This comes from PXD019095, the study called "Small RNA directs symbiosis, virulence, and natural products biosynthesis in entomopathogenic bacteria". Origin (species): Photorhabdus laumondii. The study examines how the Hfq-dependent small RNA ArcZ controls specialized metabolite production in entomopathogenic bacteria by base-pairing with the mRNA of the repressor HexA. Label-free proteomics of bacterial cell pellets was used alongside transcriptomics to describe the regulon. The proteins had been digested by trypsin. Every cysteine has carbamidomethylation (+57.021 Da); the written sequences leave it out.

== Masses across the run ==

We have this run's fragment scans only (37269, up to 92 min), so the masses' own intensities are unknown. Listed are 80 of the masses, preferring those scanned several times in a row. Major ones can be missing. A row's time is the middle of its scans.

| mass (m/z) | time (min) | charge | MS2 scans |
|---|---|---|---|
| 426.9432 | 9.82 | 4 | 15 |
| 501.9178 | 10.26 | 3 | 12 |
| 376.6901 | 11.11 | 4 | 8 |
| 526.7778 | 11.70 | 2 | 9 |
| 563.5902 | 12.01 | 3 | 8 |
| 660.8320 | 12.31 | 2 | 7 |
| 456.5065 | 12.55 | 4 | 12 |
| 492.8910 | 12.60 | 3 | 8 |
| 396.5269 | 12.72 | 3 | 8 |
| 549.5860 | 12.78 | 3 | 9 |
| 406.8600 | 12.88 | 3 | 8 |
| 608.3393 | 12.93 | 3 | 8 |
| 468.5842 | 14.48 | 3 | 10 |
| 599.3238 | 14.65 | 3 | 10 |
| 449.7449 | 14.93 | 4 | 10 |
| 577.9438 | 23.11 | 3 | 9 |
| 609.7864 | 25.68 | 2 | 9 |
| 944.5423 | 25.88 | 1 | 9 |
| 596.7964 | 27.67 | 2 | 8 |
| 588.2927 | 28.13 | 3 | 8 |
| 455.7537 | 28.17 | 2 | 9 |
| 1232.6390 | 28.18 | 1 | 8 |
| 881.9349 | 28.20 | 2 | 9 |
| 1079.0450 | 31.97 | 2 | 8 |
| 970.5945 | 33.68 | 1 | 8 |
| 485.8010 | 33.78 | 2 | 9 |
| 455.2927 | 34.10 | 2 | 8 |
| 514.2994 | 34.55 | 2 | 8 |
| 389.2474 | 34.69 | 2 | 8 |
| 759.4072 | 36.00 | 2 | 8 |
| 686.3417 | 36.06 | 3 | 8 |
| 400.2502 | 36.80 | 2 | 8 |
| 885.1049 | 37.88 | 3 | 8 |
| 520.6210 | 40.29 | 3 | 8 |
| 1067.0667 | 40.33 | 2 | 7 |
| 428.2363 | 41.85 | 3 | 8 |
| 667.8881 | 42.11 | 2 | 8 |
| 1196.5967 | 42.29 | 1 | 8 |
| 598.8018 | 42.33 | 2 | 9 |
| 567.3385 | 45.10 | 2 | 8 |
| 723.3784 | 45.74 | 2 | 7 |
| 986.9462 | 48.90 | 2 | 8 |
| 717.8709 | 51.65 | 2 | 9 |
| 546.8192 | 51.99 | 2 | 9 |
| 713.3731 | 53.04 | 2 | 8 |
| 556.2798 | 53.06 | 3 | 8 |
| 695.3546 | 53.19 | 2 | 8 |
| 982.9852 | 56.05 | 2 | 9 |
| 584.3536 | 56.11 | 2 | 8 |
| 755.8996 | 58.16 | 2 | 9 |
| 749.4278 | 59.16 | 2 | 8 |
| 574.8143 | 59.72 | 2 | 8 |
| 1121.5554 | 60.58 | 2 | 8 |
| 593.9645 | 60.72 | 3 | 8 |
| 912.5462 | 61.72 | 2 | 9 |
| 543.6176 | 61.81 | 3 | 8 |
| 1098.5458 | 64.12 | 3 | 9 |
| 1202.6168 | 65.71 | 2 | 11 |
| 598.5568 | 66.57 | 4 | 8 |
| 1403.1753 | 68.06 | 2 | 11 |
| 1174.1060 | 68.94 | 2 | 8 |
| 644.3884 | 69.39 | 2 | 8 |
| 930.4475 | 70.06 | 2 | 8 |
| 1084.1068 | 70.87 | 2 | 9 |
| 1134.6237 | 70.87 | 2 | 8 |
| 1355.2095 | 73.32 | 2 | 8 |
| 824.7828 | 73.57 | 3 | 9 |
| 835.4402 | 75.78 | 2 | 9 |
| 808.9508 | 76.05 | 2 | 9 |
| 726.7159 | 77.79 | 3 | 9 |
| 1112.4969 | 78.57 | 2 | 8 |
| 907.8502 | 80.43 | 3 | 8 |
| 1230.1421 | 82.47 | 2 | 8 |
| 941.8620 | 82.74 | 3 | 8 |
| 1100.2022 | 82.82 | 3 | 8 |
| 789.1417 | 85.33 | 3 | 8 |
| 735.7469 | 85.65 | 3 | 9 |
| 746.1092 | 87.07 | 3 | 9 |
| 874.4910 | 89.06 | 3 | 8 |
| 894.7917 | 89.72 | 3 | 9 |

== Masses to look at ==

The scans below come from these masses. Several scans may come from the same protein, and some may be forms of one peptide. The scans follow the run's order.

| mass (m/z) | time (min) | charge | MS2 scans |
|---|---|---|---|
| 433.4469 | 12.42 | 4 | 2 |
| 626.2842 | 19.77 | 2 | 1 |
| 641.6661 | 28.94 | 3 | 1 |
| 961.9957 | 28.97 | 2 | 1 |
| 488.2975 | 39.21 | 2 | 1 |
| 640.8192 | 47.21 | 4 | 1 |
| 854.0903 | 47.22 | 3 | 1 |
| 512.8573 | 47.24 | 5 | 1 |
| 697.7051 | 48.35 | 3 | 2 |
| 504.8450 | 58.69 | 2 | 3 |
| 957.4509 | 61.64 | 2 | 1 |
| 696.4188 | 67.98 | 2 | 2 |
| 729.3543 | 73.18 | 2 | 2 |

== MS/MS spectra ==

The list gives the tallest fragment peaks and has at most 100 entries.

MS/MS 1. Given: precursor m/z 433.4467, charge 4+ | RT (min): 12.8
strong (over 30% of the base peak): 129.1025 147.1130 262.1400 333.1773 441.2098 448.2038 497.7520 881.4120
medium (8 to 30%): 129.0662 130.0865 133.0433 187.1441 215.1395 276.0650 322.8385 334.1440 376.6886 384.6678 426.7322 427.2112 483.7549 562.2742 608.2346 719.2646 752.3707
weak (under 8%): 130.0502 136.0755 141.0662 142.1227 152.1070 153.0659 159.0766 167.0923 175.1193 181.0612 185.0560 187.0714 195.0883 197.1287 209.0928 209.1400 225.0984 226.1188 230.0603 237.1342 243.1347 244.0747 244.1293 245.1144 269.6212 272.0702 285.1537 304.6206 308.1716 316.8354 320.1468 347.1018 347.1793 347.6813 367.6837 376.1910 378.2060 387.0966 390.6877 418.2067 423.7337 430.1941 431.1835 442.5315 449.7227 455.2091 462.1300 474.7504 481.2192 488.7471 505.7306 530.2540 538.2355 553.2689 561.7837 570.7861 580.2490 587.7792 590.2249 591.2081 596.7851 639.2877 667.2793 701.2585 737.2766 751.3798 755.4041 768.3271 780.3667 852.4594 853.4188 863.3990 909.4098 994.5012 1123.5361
Annotation: nothing assigned
First choice: no peptide assigned

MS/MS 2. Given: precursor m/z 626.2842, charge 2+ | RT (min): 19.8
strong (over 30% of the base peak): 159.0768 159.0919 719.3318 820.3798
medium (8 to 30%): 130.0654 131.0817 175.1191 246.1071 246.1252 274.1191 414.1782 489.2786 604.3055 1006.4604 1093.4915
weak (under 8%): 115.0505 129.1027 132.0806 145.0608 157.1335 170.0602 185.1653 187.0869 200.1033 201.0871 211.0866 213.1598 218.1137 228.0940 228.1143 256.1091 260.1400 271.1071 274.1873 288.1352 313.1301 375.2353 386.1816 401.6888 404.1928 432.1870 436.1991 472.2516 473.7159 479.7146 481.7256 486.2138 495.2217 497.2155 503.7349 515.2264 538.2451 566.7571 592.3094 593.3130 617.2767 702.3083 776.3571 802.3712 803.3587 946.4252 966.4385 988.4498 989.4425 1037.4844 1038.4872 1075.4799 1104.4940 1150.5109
Annotation: a2 = 131.0817; internal GS = 145.0608; b2 = 159.0768; Imm-W = 159.0919; y1 = 175.1191; a3 = 218.1137; b3 = 246.1071; internal SW-CO = 246.1252; internal SW-H2O = 256.1091; internal WT-CO = 260.1400; internal SW = 274.1191; y2 = 274.1873; internal WT = 288.1352; y3 = 375.2353; y7-H2O++ = 401.6888; a4 = 404.1928; b4-H2O = 414.1782; b4 = 432.1870; y4-NH3 = 472.2516; y4 = 489.2786; y8-NH3++ = 495.2217; y8++ = 503.7349; b5-H2O = 515.2264; y9-H2O++ = 538.2451; y10-H2O++ = 566.7571; y5 = 604.3055; prec-H2O++ = 617.2767; y6-NH3 = 702.3083; y6 = 719.3318; y7-H2O = 802.3712; y7-NH3 = 803.3587; y7 = 820.3798; y8-H2O = 988.4498; y8 = 1006.4604; y9-H2O = 1075.4799; y9 = 1093.4915; y10 = 1150.5109
First choice: TGSWTDDNTVR
Confidence: near certain, 99%
Source protein: Putative NAD(P)H nitroreductase (GPY51_02340, A0A6L9JFI4)

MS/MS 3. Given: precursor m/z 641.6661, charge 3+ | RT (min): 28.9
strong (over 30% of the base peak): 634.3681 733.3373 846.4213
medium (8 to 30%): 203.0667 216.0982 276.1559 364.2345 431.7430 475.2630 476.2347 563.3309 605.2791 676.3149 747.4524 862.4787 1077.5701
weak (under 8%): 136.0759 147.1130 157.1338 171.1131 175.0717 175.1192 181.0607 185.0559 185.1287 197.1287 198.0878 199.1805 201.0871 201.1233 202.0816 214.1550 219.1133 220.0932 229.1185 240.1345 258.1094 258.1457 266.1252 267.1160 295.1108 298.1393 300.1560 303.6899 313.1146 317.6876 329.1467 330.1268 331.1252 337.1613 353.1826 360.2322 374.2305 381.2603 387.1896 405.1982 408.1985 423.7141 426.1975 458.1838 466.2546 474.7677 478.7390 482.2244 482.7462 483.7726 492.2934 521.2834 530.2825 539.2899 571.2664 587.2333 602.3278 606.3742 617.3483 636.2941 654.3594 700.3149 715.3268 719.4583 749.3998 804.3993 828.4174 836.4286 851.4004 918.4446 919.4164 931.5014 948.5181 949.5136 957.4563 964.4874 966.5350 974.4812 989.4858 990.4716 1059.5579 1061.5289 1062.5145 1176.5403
Annotation: y1 = 147.1130; internal AI-CO = 157.1338; internal LG = 171.1131; internal DS-CO = 175.0717; internal DS-H2O = 185.0559; internal AI = 185.1287; internal SQ-H2O = 198.0878; a2 = 199.1805; internal AE = 201.0871; internal ID-CO = 201.1233; internal DS = 203.0667; internal SQ = 216.0982; internal ID = 229.1185; internal GAE = 258.1094; y2-H2O = 258.1457; internal HQ = 266.1252; y2 = 276.1559; internal AID = 300.1560; internal DSQ-H2O = 313.1146; b6++ = 317.6876; internal GAEA = 329.1467; internal EAE = 330.1268; internal DSQ = 331.1252; internal HQA = 337.1613; b3 = 364.2345; b7++ = 374.2305; y3-H2O = 387.1896; y3 = 405.1982; internal HQAA = 408.1985; y8++ = 423.7141; b8++ = 431.7430; b9-H2O++ = 466.2546; b9++ = 475.2630; y4 = 476.2347; y9-H2O++ = 478.7390; b4 = 492.2934; b10-H2O++ = 530.2825; b10++ = 539.2899; b5 = 563.3309; y5 = 605.2791; a6 = 606.3742; b6 = 634.3681; y6 = 676.3149; y7-H2O = 715.3268; a7 = 719.4583; y7 = 733.3373; b7 = 747.4524; y8-H2O = 828.4174; y8 = 846.4213; b8 = 862.4787; b9-H2O = 931.5014; b9 = 949.5136; y9-NH3 = 957.4563; y9 = 974.4812; b10-H2O = 1059.5579; b10 = 1077.5701; y11 = 1176.5403
First choice: LLHQAAIDSQLGAEAEEK
Confidence: near certain, 99%
Source protein: Putative NAD(P)H nitroreductase (GPY51_02340, A0A6L9JFI4)

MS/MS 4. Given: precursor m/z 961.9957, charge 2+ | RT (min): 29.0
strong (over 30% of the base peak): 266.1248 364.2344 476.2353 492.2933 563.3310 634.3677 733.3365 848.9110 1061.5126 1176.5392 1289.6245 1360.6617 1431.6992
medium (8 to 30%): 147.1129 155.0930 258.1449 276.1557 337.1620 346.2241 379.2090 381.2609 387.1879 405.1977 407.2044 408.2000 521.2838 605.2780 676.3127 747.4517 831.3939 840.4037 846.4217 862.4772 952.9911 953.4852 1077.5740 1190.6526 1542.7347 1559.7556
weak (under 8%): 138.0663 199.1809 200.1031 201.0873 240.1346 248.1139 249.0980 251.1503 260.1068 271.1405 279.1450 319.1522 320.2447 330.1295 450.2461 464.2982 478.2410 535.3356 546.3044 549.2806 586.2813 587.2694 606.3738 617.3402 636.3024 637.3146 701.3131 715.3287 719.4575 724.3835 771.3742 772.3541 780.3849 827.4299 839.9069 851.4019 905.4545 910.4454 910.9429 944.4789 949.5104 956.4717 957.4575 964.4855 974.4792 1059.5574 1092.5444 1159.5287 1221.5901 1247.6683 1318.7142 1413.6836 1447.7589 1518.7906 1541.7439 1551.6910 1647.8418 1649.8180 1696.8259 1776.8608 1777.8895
The same neutral mass as scan 3, at another charge and at about the same time. The peaks in common include that scan's y3, y4, y5, y6, y7, y8, y9 and y11.
Annotation: y1 = 147.1129; a2 = 199.1809; internal QA = 200.1031; internal AE = 201.0873; internal LH = 251.1503; y2-H2O = 258.1449; internal HQ = 266.1248; internal QAA = 271.1405; y2 = 276.1557; internal EAE = 330.1295; internal HQA = 337.1620; b3-H2O = 346.2241; b3 = 364.2344; internal LHQ = 379.2090; y3-H2O = 387.1879; y3 = 405.1977; internal HQAA = 408.2000; internal LHQA = 450.2461; a4 = 464.2982; y4 = 476.2353; b4 = 492.2933; a5 = 535.3356; b5-NH3 = 546.3044; b5 = 563.3310; y5-H2O = 587.2694; y5 = 605.2780; a6 = 606.3738; b6-NH3 = 617.3402; b6 = 634.3677; y6 = 676.3127; y7-H2O = 715.3287; a7 = 719.4575; b14++ = 724.3835; y7 = 733.3365; b7 = 747.4517; y15-H2O++ = 771.3742; y15++ = 780.3849; y16-H2O++ = 839.9069; y16-NH3++ = 840.4037; y8 = 846.4217; y16++ = 848.9110; b8 = 862.4772; y17++ = 905.4545; b9 = 949.5104; prec-H2O++ = 952.9911; prec-NH3++ = 953.4852; y9-H2O = 956.4717; y9-NH3 = 957.4575; y9 = 974.4792; b10-H2O = 1059.5574; y10 = 1061.5126; b10 = 1077.5740; y11 = 1176.5392; b11 = 1190.6526; b12 = 1247.6683; y12 = 1289.6245; b13 = 1318.7142; y13 = 1360.6617; y14-H2O = 1413.6836; y14 = 1431.6992; b14 = 1447.7589; b15 = 1518.7906; y15-H2O = 1541.7439; y15-NH3 = 1542.7347; y15 = 1559.7556; b16 = 1647.8418; y16 = 1696.8259
First choice: LLHQAAIDSQLGAEAEEK
Confidence: near certain, 99%
Source protein: Putative NAD(P)H nitroreductase (GPY51_02340, A0A6L9JFI4)

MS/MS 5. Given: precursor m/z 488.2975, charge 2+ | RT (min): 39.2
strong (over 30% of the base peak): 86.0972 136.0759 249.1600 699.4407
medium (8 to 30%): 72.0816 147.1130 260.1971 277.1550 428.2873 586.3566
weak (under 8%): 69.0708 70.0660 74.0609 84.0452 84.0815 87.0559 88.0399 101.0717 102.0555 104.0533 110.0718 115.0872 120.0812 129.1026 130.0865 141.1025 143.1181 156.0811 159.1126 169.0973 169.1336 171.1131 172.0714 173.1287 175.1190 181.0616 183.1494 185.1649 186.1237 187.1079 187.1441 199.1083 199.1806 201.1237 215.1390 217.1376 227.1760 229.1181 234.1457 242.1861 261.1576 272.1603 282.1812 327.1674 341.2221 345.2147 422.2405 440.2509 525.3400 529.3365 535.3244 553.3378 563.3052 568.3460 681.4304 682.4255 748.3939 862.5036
Annotation: Imm-P = 70.0660; Imm-T = 74.0609; Imm-K-NH3 = 84.0815; Imm-L/I = 86.0972; y1-H2O = 129.1026; y1-NH3 = 130.0865; Imm-Y = 136.0759; internal PA-CO = 141.1025; internal LG-CO = 143.1181; y1 = 147.1130; internal PA = 169.0973; internal LG = 171.1131; internal TP = 199.1083; y2-H2O = 242.1861; a2 = 249.1600; y2 = 260.1971; internal LGT = 272.1603; b2 = 277.1550; internal PAL = 282.1812; internal GTPA = 327.1674; y7-H2O++ = 341.2221; y4 = 428.2873; y5 = 529.3365; y6-H2O = 568.3460; y6 = 586.3566; y7-H2O = 681.4304; y7-H2O isotope = 682.4255; y7 = 699.4407; y8 = 862.5036
First choice: LYLGTPALK
Confidence: near certain, 99%
Source protein: Putative NAD(P)H nitroreductase (GPY51_02340, A0A6L9JFI4)

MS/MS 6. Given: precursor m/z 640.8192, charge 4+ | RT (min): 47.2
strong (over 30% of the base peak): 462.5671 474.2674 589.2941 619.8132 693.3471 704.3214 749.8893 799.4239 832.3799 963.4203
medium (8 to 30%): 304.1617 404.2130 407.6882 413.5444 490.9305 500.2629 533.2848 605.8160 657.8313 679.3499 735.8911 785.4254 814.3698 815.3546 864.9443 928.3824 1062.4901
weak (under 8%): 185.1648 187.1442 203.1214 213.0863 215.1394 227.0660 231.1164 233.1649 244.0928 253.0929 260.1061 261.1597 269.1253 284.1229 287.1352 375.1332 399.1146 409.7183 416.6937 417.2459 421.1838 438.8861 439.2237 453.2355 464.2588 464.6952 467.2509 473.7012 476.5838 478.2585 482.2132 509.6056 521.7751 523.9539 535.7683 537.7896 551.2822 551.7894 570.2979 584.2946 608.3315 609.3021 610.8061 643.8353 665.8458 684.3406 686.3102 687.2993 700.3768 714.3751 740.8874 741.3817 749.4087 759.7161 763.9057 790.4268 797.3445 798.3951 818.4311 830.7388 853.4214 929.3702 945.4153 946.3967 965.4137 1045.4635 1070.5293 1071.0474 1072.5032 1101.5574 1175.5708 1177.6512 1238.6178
Annotation: internal VM-CO = 203.1214; internal PD = 213.0863; internal VM = 231.1164; internal FI-CO = 233.1649; internal QD = 244.0928; internal DH = 253.0929; internal MQ = 260.1061; internal FI = 261.1597; b3 = 284.1229; y2-NH3 = 287.1352; y2 = 304.1617; internal MQD = 375.1332; y7-H2O++ = 407.6882; b8++ = 409.7183; b11+++ = 413.5444; y7++ = 416.6937; y3 = 417.2459; b4 = 421.1838; b12+++ = 462.5671; y8-NH3++ = 473.7012; y4 = 474.2674; y8++ = 482.2132; b13+++ = 500.2629; b14+++ = 533.2848; b10++ = 551.2822; internal WHFI = 584.2946; y5 = 589.2941; b11-H2O++ = 610.8061; b11++ = 619.8132; b12-H2O++ = 684.3406; y6-H2O = 686.3102; y6-NH3 = 687.2993; b12++ = 693.3471; y6 = 704.3214; b13-H2O++ = 740.8874; b13-NH3++ = 741.3817; b13++ = 749.8893; y19+++ = 759.7161; a8 = 790.4268; b14++ = 799.4239; y7-H2O = 814.3698; y7-NH3 = 815.3546; b8 = 818.4311; y7 = 832.3799; b15++ = 864.9443; y8-H2O = 945.4153; y8-NH3 = 946.3967; y8 = 963.4203; y9-NH3 = 1045.4635; y9 = 1062.4901; b19++ = 1072.5032; b10 = 1101.5574; y10 = 1175.5708; b11 = 1238.6178
First choice: APDHGALRPWHFIVMQDDGIER
Confidence: near certain, 99%
Source protein: Putative NAD(P)H nitroreductase (GPY51_02340, A0A6L9JFI4)

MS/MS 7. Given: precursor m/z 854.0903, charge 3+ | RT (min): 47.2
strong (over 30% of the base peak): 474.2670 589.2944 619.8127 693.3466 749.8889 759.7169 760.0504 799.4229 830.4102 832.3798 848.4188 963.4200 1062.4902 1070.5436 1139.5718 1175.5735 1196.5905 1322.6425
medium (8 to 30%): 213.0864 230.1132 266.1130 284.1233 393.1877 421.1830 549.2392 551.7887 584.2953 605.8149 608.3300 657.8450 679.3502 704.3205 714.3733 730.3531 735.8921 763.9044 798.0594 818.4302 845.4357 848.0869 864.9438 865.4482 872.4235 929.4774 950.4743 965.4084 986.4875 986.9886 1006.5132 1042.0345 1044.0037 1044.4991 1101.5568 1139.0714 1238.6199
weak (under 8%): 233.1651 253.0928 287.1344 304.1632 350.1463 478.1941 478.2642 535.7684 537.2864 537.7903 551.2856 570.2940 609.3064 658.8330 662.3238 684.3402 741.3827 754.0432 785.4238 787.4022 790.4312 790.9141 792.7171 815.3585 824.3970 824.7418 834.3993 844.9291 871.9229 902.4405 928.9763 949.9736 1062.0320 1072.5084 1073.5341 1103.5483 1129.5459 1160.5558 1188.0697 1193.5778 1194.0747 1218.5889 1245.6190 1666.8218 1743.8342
The same neutral mass as scan 6, at another charge and at about the same time. Recurring here: that scan's y4, y5, y6, y7, y8, y9, y10 and y19+++.
Annotation: internal PD = 213.0864; internal DH = 253.0928; b3-H2O = 266.1130; b3 = 284.1233; y2-NH3 = 287.1344; y2 = 304.1632; internal PDH = 350.1463; a4 = 393.1877; b4 = 421.1830; y4 = 474.2670; b6 = 549.2392; b10++ = 551.2856; internal WHFI = 584.2953; y5 = 589.2944; b11++ = 619.8127; b7 = 662.3238; b12-H2O++ = 684.3402; b12++ = 693.3466; y6 = 704.3205; y12++ = 730.3531; b13-NH3++ = 741.3827; b13++ = 749.8889; y19+++ = 759.7169; y19+++ isotope = 760.0504; a8 = 790.4312; b14-NH3++ = 790.9141; y20+++ = 798.0594; b14++ = 799.4229; y7-NH3 = 815.3585; b8 = 818.4302; y21+++ = 830.4102; y7 = 832.3798; prec-H2O+++ = 848.0869; prec-NH3+++ = 848.4188; b15++ = 864.9438; b15++ isotope = 865.4482; y14++ = 871.9229; y14++ isotope = 872.4235; b16++ = 928.9763; b16++ isotope = 929.4774; y15++ = 949.9736; y15++ isotope = 950.4743; y8 = 963.4200; b17++ = 986.4875; b17++ isotope = 986.9886; y16++ = 1006.5132; y17++ = 1042.0345; b18++ = 1044.0037; b18++ isotope = 1044.4991; y18-NH3++ = 1062.0320; y9 = 1062.4902; y18++ = 1070.5436; b19++ = 1072.5084; b10 = 1101.5568; y19++ = 1139.0714; y19++ isotope = 1139.5718; y10 = 1175.5735; y20-NH3++ = 1188.0697; b21++ = 1193.5778; b21++ isotope = 1194.0747; y20++ = 1196.5905; b11 = 1238.6199; y11 = 1322.6425
First choice: APDHGALRPWHFIVMQDDGIER
Confidence: near certain, 99%
Source protein: Putative NAD(P)H nitroreductase (GPY51_02340, A0A6L9JFI4)

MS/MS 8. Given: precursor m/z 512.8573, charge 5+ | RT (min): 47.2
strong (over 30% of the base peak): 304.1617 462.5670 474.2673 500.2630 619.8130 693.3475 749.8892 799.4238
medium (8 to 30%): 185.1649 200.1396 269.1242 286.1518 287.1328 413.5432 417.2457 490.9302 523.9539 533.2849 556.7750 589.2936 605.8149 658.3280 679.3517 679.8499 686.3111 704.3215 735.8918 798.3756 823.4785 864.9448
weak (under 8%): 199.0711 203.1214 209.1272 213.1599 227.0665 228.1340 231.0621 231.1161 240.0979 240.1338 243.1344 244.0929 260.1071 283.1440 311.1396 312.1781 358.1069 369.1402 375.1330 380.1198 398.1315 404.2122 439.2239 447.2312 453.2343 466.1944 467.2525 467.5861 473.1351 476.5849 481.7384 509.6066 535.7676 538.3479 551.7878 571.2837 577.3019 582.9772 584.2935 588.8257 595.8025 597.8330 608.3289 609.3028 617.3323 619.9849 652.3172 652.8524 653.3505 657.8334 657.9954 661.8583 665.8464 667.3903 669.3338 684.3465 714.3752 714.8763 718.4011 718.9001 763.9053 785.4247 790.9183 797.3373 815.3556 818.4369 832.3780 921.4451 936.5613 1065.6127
The same neutral mass as scan 7, at another charge and at about the same time. The peaks in common include scan 7's b13++, b14++, b15++, y2, y4, y5, y6 and y7.
Annotation: internal IV-CO = 185.1649; internal VM-CO = 203.1214; y3++ = 209.1272; internal IV = 213.1599; internal DD = 231.0621; internal VM = 231.1161; internal IE = 243.1344; internal QD = 244.0929; internal MQ = 260.1071; y2-H2O = 286.1518; y2-NH3 = 287.1328; y2 = 304.1617; internal MQD = 375.1330; b11+++ = 413.5432; y3 = 417.2457; b12+++ = 462.5670; y4 = 474.2673; b13+++ = 500.2630; b14+++ = 533.2849; y5-H2O = 571.2837; internal RPWH = 577.3019; internal WHFI = 584.2935; y5 = 589.2936; b11++ = 619.8130; b17+++ = 657.9954; b12-H2O++ = 684.3465; y6-H2O = 686.3111; b12++ = 693.3475; y6 = 704.3215; b13++ = 749.8892; b14++ = 799.4238; y7-NH3 = 815.3556; y7 = 832.3780; b15++ = 864.9448
First choice: APDHGALRPWHFIVMQDDGIER
Confidence: near certain, 99%
Source protein: Putative NAD(P)H nitroreductase (GPY51_02340, A0A6L9JFI4)

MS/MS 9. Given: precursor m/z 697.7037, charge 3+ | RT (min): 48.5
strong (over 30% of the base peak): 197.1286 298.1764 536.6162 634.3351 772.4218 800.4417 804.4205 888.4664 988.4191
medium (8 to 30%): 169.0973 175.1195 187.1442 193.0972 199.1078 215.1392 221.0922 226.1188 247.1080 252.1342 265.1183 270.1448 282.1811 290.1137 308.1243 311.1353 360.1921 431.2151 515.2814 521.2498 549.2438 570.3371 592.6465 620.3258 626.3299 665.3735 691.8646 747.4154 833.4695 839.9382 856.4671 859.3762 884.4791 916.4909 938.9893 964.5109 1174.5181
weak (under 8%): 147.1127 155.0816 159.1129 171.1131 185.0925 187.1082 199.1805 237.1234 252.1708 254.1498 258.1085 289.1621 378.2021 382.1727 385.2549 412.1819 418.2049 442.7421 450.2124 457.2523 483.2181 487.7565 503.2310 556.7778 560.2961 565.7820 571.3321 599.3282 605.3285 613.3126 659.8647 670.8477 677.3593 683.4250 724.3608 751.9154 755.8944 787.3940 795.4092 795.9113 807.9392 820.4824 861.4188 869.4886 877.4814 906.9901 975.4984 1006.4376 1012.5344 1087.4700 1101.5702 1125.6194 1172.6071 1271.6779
Annotation: y1 = 175.1195; a2 = 187.1442; b2-H2O = 197.1286; b2 = 215.1392; internal TPA-H2O = 252.1342; internal GEA = 258.1085; internal TPA = 270.1448; b3-H2O = 298.1764; internal PQGE = 412.1819; y8++ = 442.7421; y4 = 450.2124; y5-CH4SO = 457.2523; internal PQGEA = 483.2181; y5 = 521.2498; y6-CH4SO = 570.3371; y6-CH4SO isotope = 571.3321; y17+++ = 592.6465; y18+++ = 626.3299; y6 = 634.3351; y13-CH4SO++ = 659.8647; y7-CH4SO = 683.4250; y13++ = 691.8646; y7 = 747.4154; y14++ = 755.8944; y15-CH4SO++ = 772.4218; y15-H2O++ = 795.4092; y15-NH3++ = 795.9113; y15++ = 804.4205; y16-CH4SO++ = 807.9392; y8-CH4SO = 820.4824; y16++ = 839.9382; y17-CH4SO++ = 856.4671; y8 = 884.4791; y17++ = 888.4664; y18-CH4SO++ = 906.9901; y18++ = 938.9893; y9 = 1012.5344; y10 = 1125.6194
First choice: LTTPAPQGEALQHILAAGM[Oxidation]R
Confidence: near certain, 99%
Source protein: Putative NAD(P)H nitroreductase (GPY51_02340, A0A6L9JFI4)
Probable second peptide in the scan: QAQAVMHEQVPALIVAHSTVYEPIR [z=4] - y3 = 385.2549; y5 = 677.3593; y7 = 877.4814; y8 = 964.5109; y9 = 1101.5702; y10 = 1172.6071; y11 = 1271.6779

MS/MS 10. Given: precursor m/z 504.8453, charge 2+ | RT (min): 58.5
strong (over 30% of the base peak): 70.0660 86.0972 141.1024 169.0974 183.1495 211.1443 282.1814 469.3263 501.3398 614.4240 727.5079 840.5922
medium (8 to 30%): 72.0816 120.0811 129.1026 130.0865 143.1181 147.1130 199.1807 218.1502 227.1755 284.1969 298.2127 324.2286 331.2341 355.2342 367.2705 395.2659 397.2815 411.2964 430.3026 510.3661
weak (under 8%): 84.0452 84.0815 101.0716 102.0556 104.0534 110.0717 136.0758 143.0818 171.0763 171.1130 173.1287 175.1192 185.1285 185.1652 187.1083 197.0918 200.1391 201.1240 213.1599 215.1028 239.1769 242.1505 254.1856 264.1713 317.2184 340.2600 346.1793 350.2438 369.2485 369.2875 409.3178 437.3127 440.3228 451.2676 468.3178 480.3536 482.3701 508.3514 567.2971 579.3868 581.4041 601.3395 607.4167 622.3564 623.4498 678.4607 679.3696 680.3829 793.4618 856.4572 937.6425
Annotation: Imm-P = 70.0660; Imm-V = 72.0816; Imm-K-NH3 = 84.0815; Imm-L/I = 86.0972; y1-H2O = 129.1026; y1-NH3 = 130.0865; a2 = 141.1024; internal AV-CO = 143.1181; y1 = 147.1130; b2 = 169.0974; internal AV = 171.1130; internal PL-CO = 183.1495; internal IA = 185.1285; internal VI-CO = 185.1652; internal LI-CO = 199.1807; y2-H2O = 200.1391; y2-NH3 = 201.1240; internal PL = 211.1443; internal VI = 213.1599; y2 = 218.1502; internal LI = 227.1755; a3 = 254.1856; b3-H2O = 264.1713; b3 = 282.1814; internal IAV = 284.1969; internal IIA = 298.2127; internal PLI = 324.2286; y3 = 331.2341; internal LII = 340.2600; internal AVIA = 355.2342; a4 = 367.2705; b4 = 395.2659; internal IIAV = 397.2815; internal LIIA = 411.2964; y4 = 430.3026; internal PLII = 437.3127; y9++ = 469.3263; a5 = 480.3536; y5 = 501.3398; b5 = 508.3514; b6 = 579.3868; internal PLIIAV = 607.4167; y6 = 614.4240; b7 = 678.4607; y7 = 727.5079; y8 = 840.5922; y9 = 937.6425
First choice: APLIIAVIAK
Confidence: near certain, 99%
Source protein: Putative NAD(P)H nitroreductase (GPY51_02340, A0A6L9JFI4)

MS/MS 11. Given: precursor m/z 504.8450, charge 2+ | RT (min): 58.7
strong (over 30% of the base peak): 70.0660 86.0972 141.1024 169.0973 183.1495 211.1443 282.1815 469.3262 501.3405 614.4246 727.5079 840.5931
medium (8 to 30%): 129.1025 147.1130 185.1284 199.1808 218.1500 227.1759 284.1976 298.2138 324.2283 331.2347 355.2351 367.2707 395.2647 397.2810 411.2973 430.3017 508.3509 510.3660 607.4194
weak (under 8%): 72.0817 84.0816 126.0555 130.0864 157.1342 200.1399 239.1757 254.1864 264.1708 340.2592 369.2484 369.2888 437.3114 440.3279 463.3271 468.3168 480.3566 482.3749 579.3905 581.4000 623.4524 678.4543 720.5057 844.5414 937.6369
The same precursor as scan 10 and at about the same time. Recurring here: that scan's y3, y4, y5, y6, y7, y8, y9 and y9++.
Annotation: Imm-P = 70.0660; Imm-V = 72.0817; Imm-K-NH3 = 84.0816; Imm-L/I = 86.0972; y1-H2O = 129.1025; y1-NH3 = 130.0864; a2 = 141.1024; y1 = 147.1130; internal IA-CO = 157.1342; b2 = 169.0973; internal PL-CO = 183.1495; internal IA = 185.1284; internal LI-CO = 199.1808; y2-H2O = 200.1399; internal PL = 211.1443; y2 = 218.1500; internal LI = 227.1759; a3 = 254.1864; b3-H2O = 264.1708; b3 = 282.1815; internal IAV = 284.1976; internal IIA = 298.2138; internal PLI = 324.2283; y3 = 331.2347; internal LII = 340.2592; internal AVIA = 355.2351; a4 = 367.2707; b4 = 395.2647; internal IIAV = 397.2810; internal LIIA = 411.2973; y4 = 430.3017; internal PLII = 437.3114; y9++ = 469.3262; a5 = 480.3566; y5 = 501.3405; b5 = 508.3509; b6 = 579.3905; internal PLIIAV = 607.4194; y6 = 614.4246; b7 = 678.4543; y7 = 727.5079; y8 = 840.5931; y9 = 937.6369
First choice: APLIIAVIAK
Confidence: near certain, 99%
Source protein: Putative NAD(P)H nitroreductase (GPY51_02340, A0A6L9JFI4)

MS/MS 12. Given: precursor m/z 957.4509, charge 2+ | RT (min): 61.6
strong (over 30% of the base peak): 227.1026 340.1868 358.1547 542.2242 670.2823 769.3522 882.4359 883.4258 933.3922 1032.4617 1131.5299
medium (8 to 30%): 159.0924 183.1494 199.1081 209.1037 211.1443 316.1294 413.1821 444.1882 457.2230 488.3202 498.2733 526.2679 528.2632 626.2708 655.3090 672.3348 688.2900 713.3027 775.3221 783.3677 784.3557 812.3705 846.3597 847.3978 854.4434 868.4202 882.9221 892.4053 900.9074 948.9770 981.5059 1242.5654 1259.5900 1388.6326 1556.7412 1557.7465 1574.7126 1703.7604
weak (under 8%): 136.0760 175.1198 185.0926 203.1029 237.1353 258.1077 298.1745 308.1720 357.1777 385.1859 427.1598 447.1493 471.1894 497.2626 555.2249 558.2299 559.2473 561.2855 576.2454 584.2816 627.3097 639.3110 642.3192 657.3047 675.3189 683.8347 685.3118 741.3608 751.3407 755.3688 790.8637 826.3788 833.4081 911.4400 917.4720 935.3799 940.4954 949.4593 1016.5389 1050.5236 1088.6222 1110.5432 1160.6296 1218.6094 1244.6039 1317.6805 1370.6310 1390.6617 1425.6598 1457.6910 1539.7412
Annotation: Imm-W = 159.0924; a2 = 183.1494; internal PE-CO = 199.1081; internal HA = 209.1037; b2 = 211.1443; internal PE = 227.1026; internal VH = 237.1353; internal EQ = 258.1077; internal AVH = 308.1720; internal EW = 316.1294; b3 = 340.1868; internal EQV = 357.1777; y3 = 358.1547; internal PEW = 413.1821; internal WEQ = 444.1882; y4 = 457.2230; a4 = 498.2733; b4 = 526.2679; y5 = 528.2632; internal PEWE = 542.2242; a5 = 627.3097; b5 = 655.3090; internal PEWEQ = 670.2823; y6 = 688.2900; a6 = 755.3688; internal PEWEQV = 769.3522; y7 = 775.3221; b6 = 783.3677; y8 = 846.3597; b15++ = 847.3978; a7 = 854.4434; b7 = 882.4359; b16++ = 882.9221; b7 isotope = 883.4258; y16++ = 900.9074; y9 = 933.3922; b8 = 981.5059; y10 = 1032.4617; b9-H2O = 1050.5236; y11 = 1131.5299; y12-NH3 = 1242.5654; y12 = 1259.5900; y13-H2O = 1370.6310; y13 = 1388.6326; b14 = 1556.7412; b14 isotope = 1557.7465; y14 = 1574.7126; y15 = 1703.7604
First choice: IPEWEQVVSASCAVHAM
Confidence: near certain, 99%
Source protein: Putative NAD(P)H nitroreductase (GPY51_02340, A0A6L9JFI4)

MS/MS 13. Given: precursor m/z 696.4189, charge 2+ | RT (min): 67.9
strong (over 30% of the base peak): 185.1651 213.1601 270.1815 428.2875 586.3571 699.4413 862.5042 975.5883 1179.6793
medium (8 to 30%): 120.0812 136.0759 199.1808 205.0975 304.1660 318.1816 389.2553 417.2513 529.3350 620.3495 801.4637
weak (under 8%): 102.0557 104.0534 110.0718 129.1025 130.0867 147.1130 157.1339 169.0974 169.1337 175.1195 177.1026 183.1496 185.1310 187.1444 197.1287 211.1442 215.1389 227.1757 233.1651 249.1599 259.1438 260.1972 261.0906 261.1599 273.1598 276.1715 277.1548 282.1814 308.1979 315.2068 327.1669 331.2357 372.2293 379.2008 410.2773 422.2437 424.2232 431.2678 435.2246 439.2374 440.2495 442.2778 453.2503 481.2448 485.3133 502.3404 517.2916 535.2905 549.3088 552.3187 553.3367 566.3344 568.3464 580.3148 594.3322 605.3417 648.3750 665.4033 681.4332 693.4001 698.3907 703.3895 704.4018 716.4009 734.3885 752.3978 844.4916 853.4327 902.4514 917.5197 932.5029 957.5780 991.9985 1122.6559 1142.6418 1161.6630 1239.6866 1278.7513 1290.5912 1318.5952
Compared with scan 5, this peptide measures about 416.24 Da heavier. The peaks in common include scan 5's y1, y2, y4, y5, y6, y7 and y8. Shifted by that mass: scan 5's b2 to 693.4001 (b6 here).
Annotation: Imm-F = 120.0812; y1-H2O = 129.1025; y1-NH3 = 130.0867; Imm-Y = 136.0759; y1 = 147.1130; internal AL-CO = 157.1339; internal PA = 169.0974; internal GF-CO = 177.1026; internal AL = 185.1310; a2 = 185.1651; internal GF = 205.0975; b2 = 213.1601; internal FL-CO = 233.1651; internal LY-CO = 249.1599; y2 = 260.1972; internal FL = 261.1599; b3 = 270.1815; internal LY = 277.1548; internal PAL = 282.1814; internal VGF = 304.1660; internal GFL = 318.1816; internal GTPA = 327.1669; y3 = 331.2357; a4 = 389.2553; y4-H2O = 410.2773; b4 = 417.2513; internal FLY = 424.2232; y4 = 428.2875; internal YLGT = 435.2246; internal GFLY = 481.2448; y5 = 529.3350; y6-H2O = 568.3464; y6 = 586.3571; a6 = 665.4033; y7-H2O = 681.4332; b6 = 693.4001; y7 = 699.4413; y8-H2O = 844.4916; y8 = 862.5042; y9-H2O = 957.5780; y9 = 975.5883; y10 = 1122.6559; y11-H2O = 1161.6630; y11 = 1179.6793; y12 = 1278.7513
First choice: IVGFLYLGTPALK
Confidence: near certain, 99%
Source protein: Putative NAD(P)H nitroreductase (GPY51_02340, A0A6L9JFI4)

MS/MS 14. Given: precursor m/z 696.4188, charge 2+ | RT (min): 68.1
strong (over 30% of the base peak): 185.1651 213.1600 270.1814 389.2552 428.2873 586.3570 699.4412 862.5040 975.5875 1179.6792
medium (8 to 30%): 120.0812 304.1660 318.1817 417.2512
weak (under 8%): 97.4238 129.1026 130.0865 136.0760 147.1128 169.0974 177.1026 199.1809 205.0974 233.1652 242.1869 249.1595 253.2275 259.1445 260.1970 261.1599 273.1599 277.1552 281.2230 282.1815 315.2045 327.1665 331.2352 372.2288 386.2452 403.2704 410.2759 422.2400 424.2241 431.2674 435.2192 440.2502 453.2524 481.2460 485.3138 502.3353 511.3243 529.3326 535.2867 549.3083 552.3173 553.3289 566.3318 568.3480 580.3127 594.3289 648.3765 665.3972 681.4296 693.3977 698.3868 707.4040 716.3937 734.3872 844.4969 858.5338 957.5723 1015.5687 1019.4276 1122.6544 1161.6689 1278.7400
Same precursor as scan 13 and at about the same time. Shared peaks include scan 13's y5, y6, y7, y8, y9, y10, y11 and y12.
Annotation: Imm-F = 120.0812; y1-H2O = 129.1026; y1-NH3 = 130.0865; Imm-Y = 136.0760; y1 = 147.1128; internal PA = 169.0974; internal GF-CO = 177.1026; a2 = 185.1651; internal GF = 205.0974; b2 = 213.1600; internal FL-CO = 233.1652; a3 = 242.1869; internal LY-CO = 249.1595; y2 = 260.1970; internal FL = 261.1599; b3 = 270.1814; internal LY = 277.1552; internal PAL = 282.1815; internal VGF = 304.1660; internal GFL = 318.1817; internal GTPA = 327.1665; y3 = 331.2352; a4 = 389.2552; y4-H2O = 410.2759; b4 = 417.2512; internal FLY = 424.2241; y4 = 428.2873; internal YLGT = 435.2192; internal GFLY = 481.2460; y5-H2O = 511.3243; y5 = 529.3326; y6-H2O = 568.3480; y6 = 586.3570; a6 = 665.3972; y7-H2O = 681.4296; b6 = 693.3977; y7 = 699.4412; y8-H2O = 844.4969; y8 = 862.5040; y9-H2O = 957.5723; y9 = 975.5875; y10 = 1122.6544; y11-H2O = 1161.6689; y11 = 1179.6792; y12 = 1278.7400
First choice: IVGFLYLGTPALK
Confidence: near certain, 99%
Source protein: Putative NAD(P)H nitroreductase (GPY51_02340, A0A6L9JFI4)

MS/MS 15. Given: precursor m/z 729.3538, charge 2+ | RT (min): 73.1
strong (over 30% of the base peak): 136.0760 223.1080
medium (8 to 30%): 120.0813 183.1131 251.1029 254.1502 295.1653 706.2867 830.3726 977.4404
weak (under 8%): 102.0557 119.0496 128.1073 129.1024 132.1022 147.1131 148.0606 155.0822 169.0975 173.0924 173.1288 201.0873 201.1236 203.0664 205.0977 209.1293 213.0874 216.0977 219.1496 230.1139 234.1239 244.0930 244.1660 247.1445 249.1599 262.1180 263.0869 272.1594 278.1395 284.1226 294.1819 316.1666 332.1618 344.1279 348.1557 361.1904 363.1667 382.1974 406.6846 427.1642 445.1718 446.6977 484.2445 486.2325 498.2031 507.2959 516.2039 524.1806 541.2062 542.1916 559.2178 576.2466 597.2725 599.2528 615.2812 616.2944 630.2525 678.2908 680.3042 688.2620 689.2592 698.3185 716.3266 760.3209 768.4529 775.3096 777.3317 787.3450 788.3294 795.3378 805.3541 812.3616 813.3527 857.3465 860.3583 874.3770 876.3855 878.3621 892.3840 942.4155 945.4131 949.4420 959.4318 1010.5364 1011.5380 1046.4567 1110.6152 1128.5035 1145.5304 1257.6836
Annotation: Imm-F = 120.0813; y1 = 132.1022; Imm-Y = 136.0760; internal TA-H2O = 155.0822; internal AP = 169.0975; internal TA = 173.0924; a2 = 173.1288; b2-H2O = 183.1131; b2 = 201.1236; internal PD = 213.0874; internal TN = 216.0977; internal FV-CO = 219.1496; internal SY-CO = 223.1080; internal NF-CO = 234.1239; a3 = 244.1660; internal FV = 247.1445; internal SY = 251.1029; b3-H2O = 254.1502; internal NF = 262.1180; b3 = 272.1594; internal APD = 284.1226; y2 = 295.1653; internal PDM = 344.1279; internal NFV = 361.1904; internal TNF = 363.1667; y3 = 382.1974; internal PDMT = 445.1718; b5 = 484.2445; internal PDMTN = 559.2178; b6-H2O = 597.2725; b6 = 615.2812; b6 isotope = 616.2944; b7-H2O = 698.3185; internal PDMTNF = 706.2867; b7 = 716.3266; b8-H2O = 812.3616; b8-NH3 = 813.3527; b8 = 830.3726; a9 = 949.4420; b9-H2O = 959.4318; b9 = 977.4404; b11-H2O = 1145.5304
First choice: VTAPDMTNFVSYL
Confidence: near certain, 99%
Source protein: Putative NAD(P)H nitroreductase (GPY51_02340, A0A6L9JFI4)

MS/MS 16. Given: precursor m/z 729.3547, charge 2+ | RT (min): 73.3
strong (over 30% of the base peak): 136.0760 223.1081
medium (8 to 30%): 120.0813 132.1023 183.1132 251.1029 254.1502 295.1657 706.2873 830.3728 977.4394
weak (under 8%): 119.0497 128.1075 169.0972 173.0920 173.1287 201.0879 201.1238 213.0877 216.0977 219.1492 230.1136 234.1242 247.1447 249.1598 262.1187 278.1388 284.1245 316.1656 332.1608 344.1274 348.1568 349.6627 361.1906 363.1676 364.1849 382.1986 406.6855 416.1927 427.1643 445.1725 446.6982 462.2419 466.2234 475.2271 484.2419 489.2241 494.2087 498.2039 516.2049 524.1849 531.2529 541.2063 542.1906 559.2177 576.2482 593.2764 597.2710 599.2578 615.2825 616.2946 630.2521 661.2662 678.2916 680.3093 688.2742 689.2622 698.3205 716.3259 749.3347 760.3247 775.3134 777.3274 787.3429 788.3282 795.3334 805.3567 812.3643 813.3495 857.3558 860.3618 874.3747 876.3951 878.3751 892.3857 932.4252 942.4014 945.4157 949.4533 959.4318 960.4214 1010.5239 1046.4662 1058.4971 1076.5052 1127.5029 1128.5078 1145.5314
Same precursor as scan 15 and at about the same time. Recurring here: that scan's b5, b6, b7, b8, b9, y1, y2 and y3.
Annotation: Imm-F = 120.0813; y1 = 132.1023; Imm-Y = 136.0760; internal AP = 169.0972; internal TA = 173.0920; a2 = 173.1287; b2-H2O = 183.1132; b2 = 201.1238; internal PD = 213.0877; internal TN = 216.0977; internal FV-CO = 219.1492; internal SY-CO = 223.1081; internal NF-CO = 234.1242; internal FV = 247.1447; internal SY = 251.1029; b3-H2O = 254.1502; internal NF = 262.1187; internal APD = 284.1245; y2 = 295.1657; internal PDM = 344.1274; internal NFV = 361.1906; internal TNF = 363.1676; y3-H2O = 364.1849; y3 = 382.1986; internal PDMT = 445.1725; internal TNFV = 462.2419; b5 = 484.2419; internal MTNF = 494.2087; internal PDMTN = 559.2177; b6-H2O = 597.2710; b6 = 615.2825; b6 isotope = 616.2946; b7-H2O = 698.3205; internal PDMTNF = 706.2873; b7 = 716.3259; b8-H2O = 812.3643; b8-NH3 = 813.3495; b8 = 830.3728; a9 = 949.4533; b9-H2O = 959.4318; b9-NH3 = 960.4214; b9 = 977.4394; b10-H2O = 1058.4971; b10 = 1076.5052; b11-H2O = 1145.5314
First choice: VTAPDMTNFVSYL
Confidence: near certain, 99%
Source protein: Putative NAD(P)H nitroreductase (GPY51_02340, A0A6L9JFI4)

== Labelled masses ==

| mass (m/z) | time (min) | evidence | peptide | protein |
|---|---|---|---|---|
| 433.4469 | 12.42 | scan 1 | no label | - |
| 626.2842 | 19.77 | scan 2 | TGSWTDDNTVR | Putative NAD(P)H nitroreductase (A0A6L9JFI4) |
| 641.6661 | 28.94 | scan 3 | LLHQAAIDSQLGAEAEEK | Putative NAD(P)H nitroreductase (A0A6L9JFI4) |
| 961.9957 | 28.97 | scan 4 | LLHQAAIDSQLGAEAEEK | Putative NAD(P)H nitroreductase (A0A6L9JFI4) |
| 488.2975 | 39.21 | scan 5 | LYLGTPALK | Putative NAD(P)H nitroreductase (A0A6L9JFI4) |
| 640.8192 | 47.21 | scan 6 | APDHGALRPWHFIVMQDDGIER | Putative NAD(P)H nitroreductase (A0A6L9JFI4) |
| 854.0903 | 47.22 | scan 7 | APDHGALRPWHFIVMQDDGIER | Putative NAD(P)H nitroreductase (A0A6L9JFI4) |
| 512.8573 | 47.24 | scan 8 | APDHGALRPWHFIVMQDDGIER | Putative NAD(P)H nitroreductase (A0A6L9JFI4) |
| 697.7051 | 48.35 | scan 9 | LTTPAPQGEALQHILAAGM[Oxidation]R | Putative NAD(P)H nitroreductase (A0A6L9JFI4) |
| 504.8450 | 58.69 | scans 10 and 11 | APLIIAVIAK | Putative NAD(P)H nitroreductase (A0A6L9JFI4) |
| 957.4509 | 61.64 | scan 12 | IPEWEQVVSASCAVHAM | Putative NAD(P)H nitroreductase (A0A6L9JFI4) |
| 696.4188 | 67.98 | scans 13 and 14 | IVGFLYLGTPALK | Putative NAD(P)H nitroreductase (A0A6L9JFI4) |
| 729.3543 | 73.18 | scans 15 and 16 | VTAPDMTNFVSYL | Putative NAD(P)H nitroreductase (A0A6L9JFI4) |

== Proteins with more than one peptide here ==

- Scans 2, 3, 4, 5, 6, 7, 8, 9, 10, 11, 12, 13, 14, 15 and 16: 9 peptides of Putative NAD(P)H nitroreductase (GPY51_02340, A0A6L9JFI4). These scans cover residues 16-57, 61-78, 86-95, 102-118, 133-143, 154-166 and 171-183 of its 183 residues.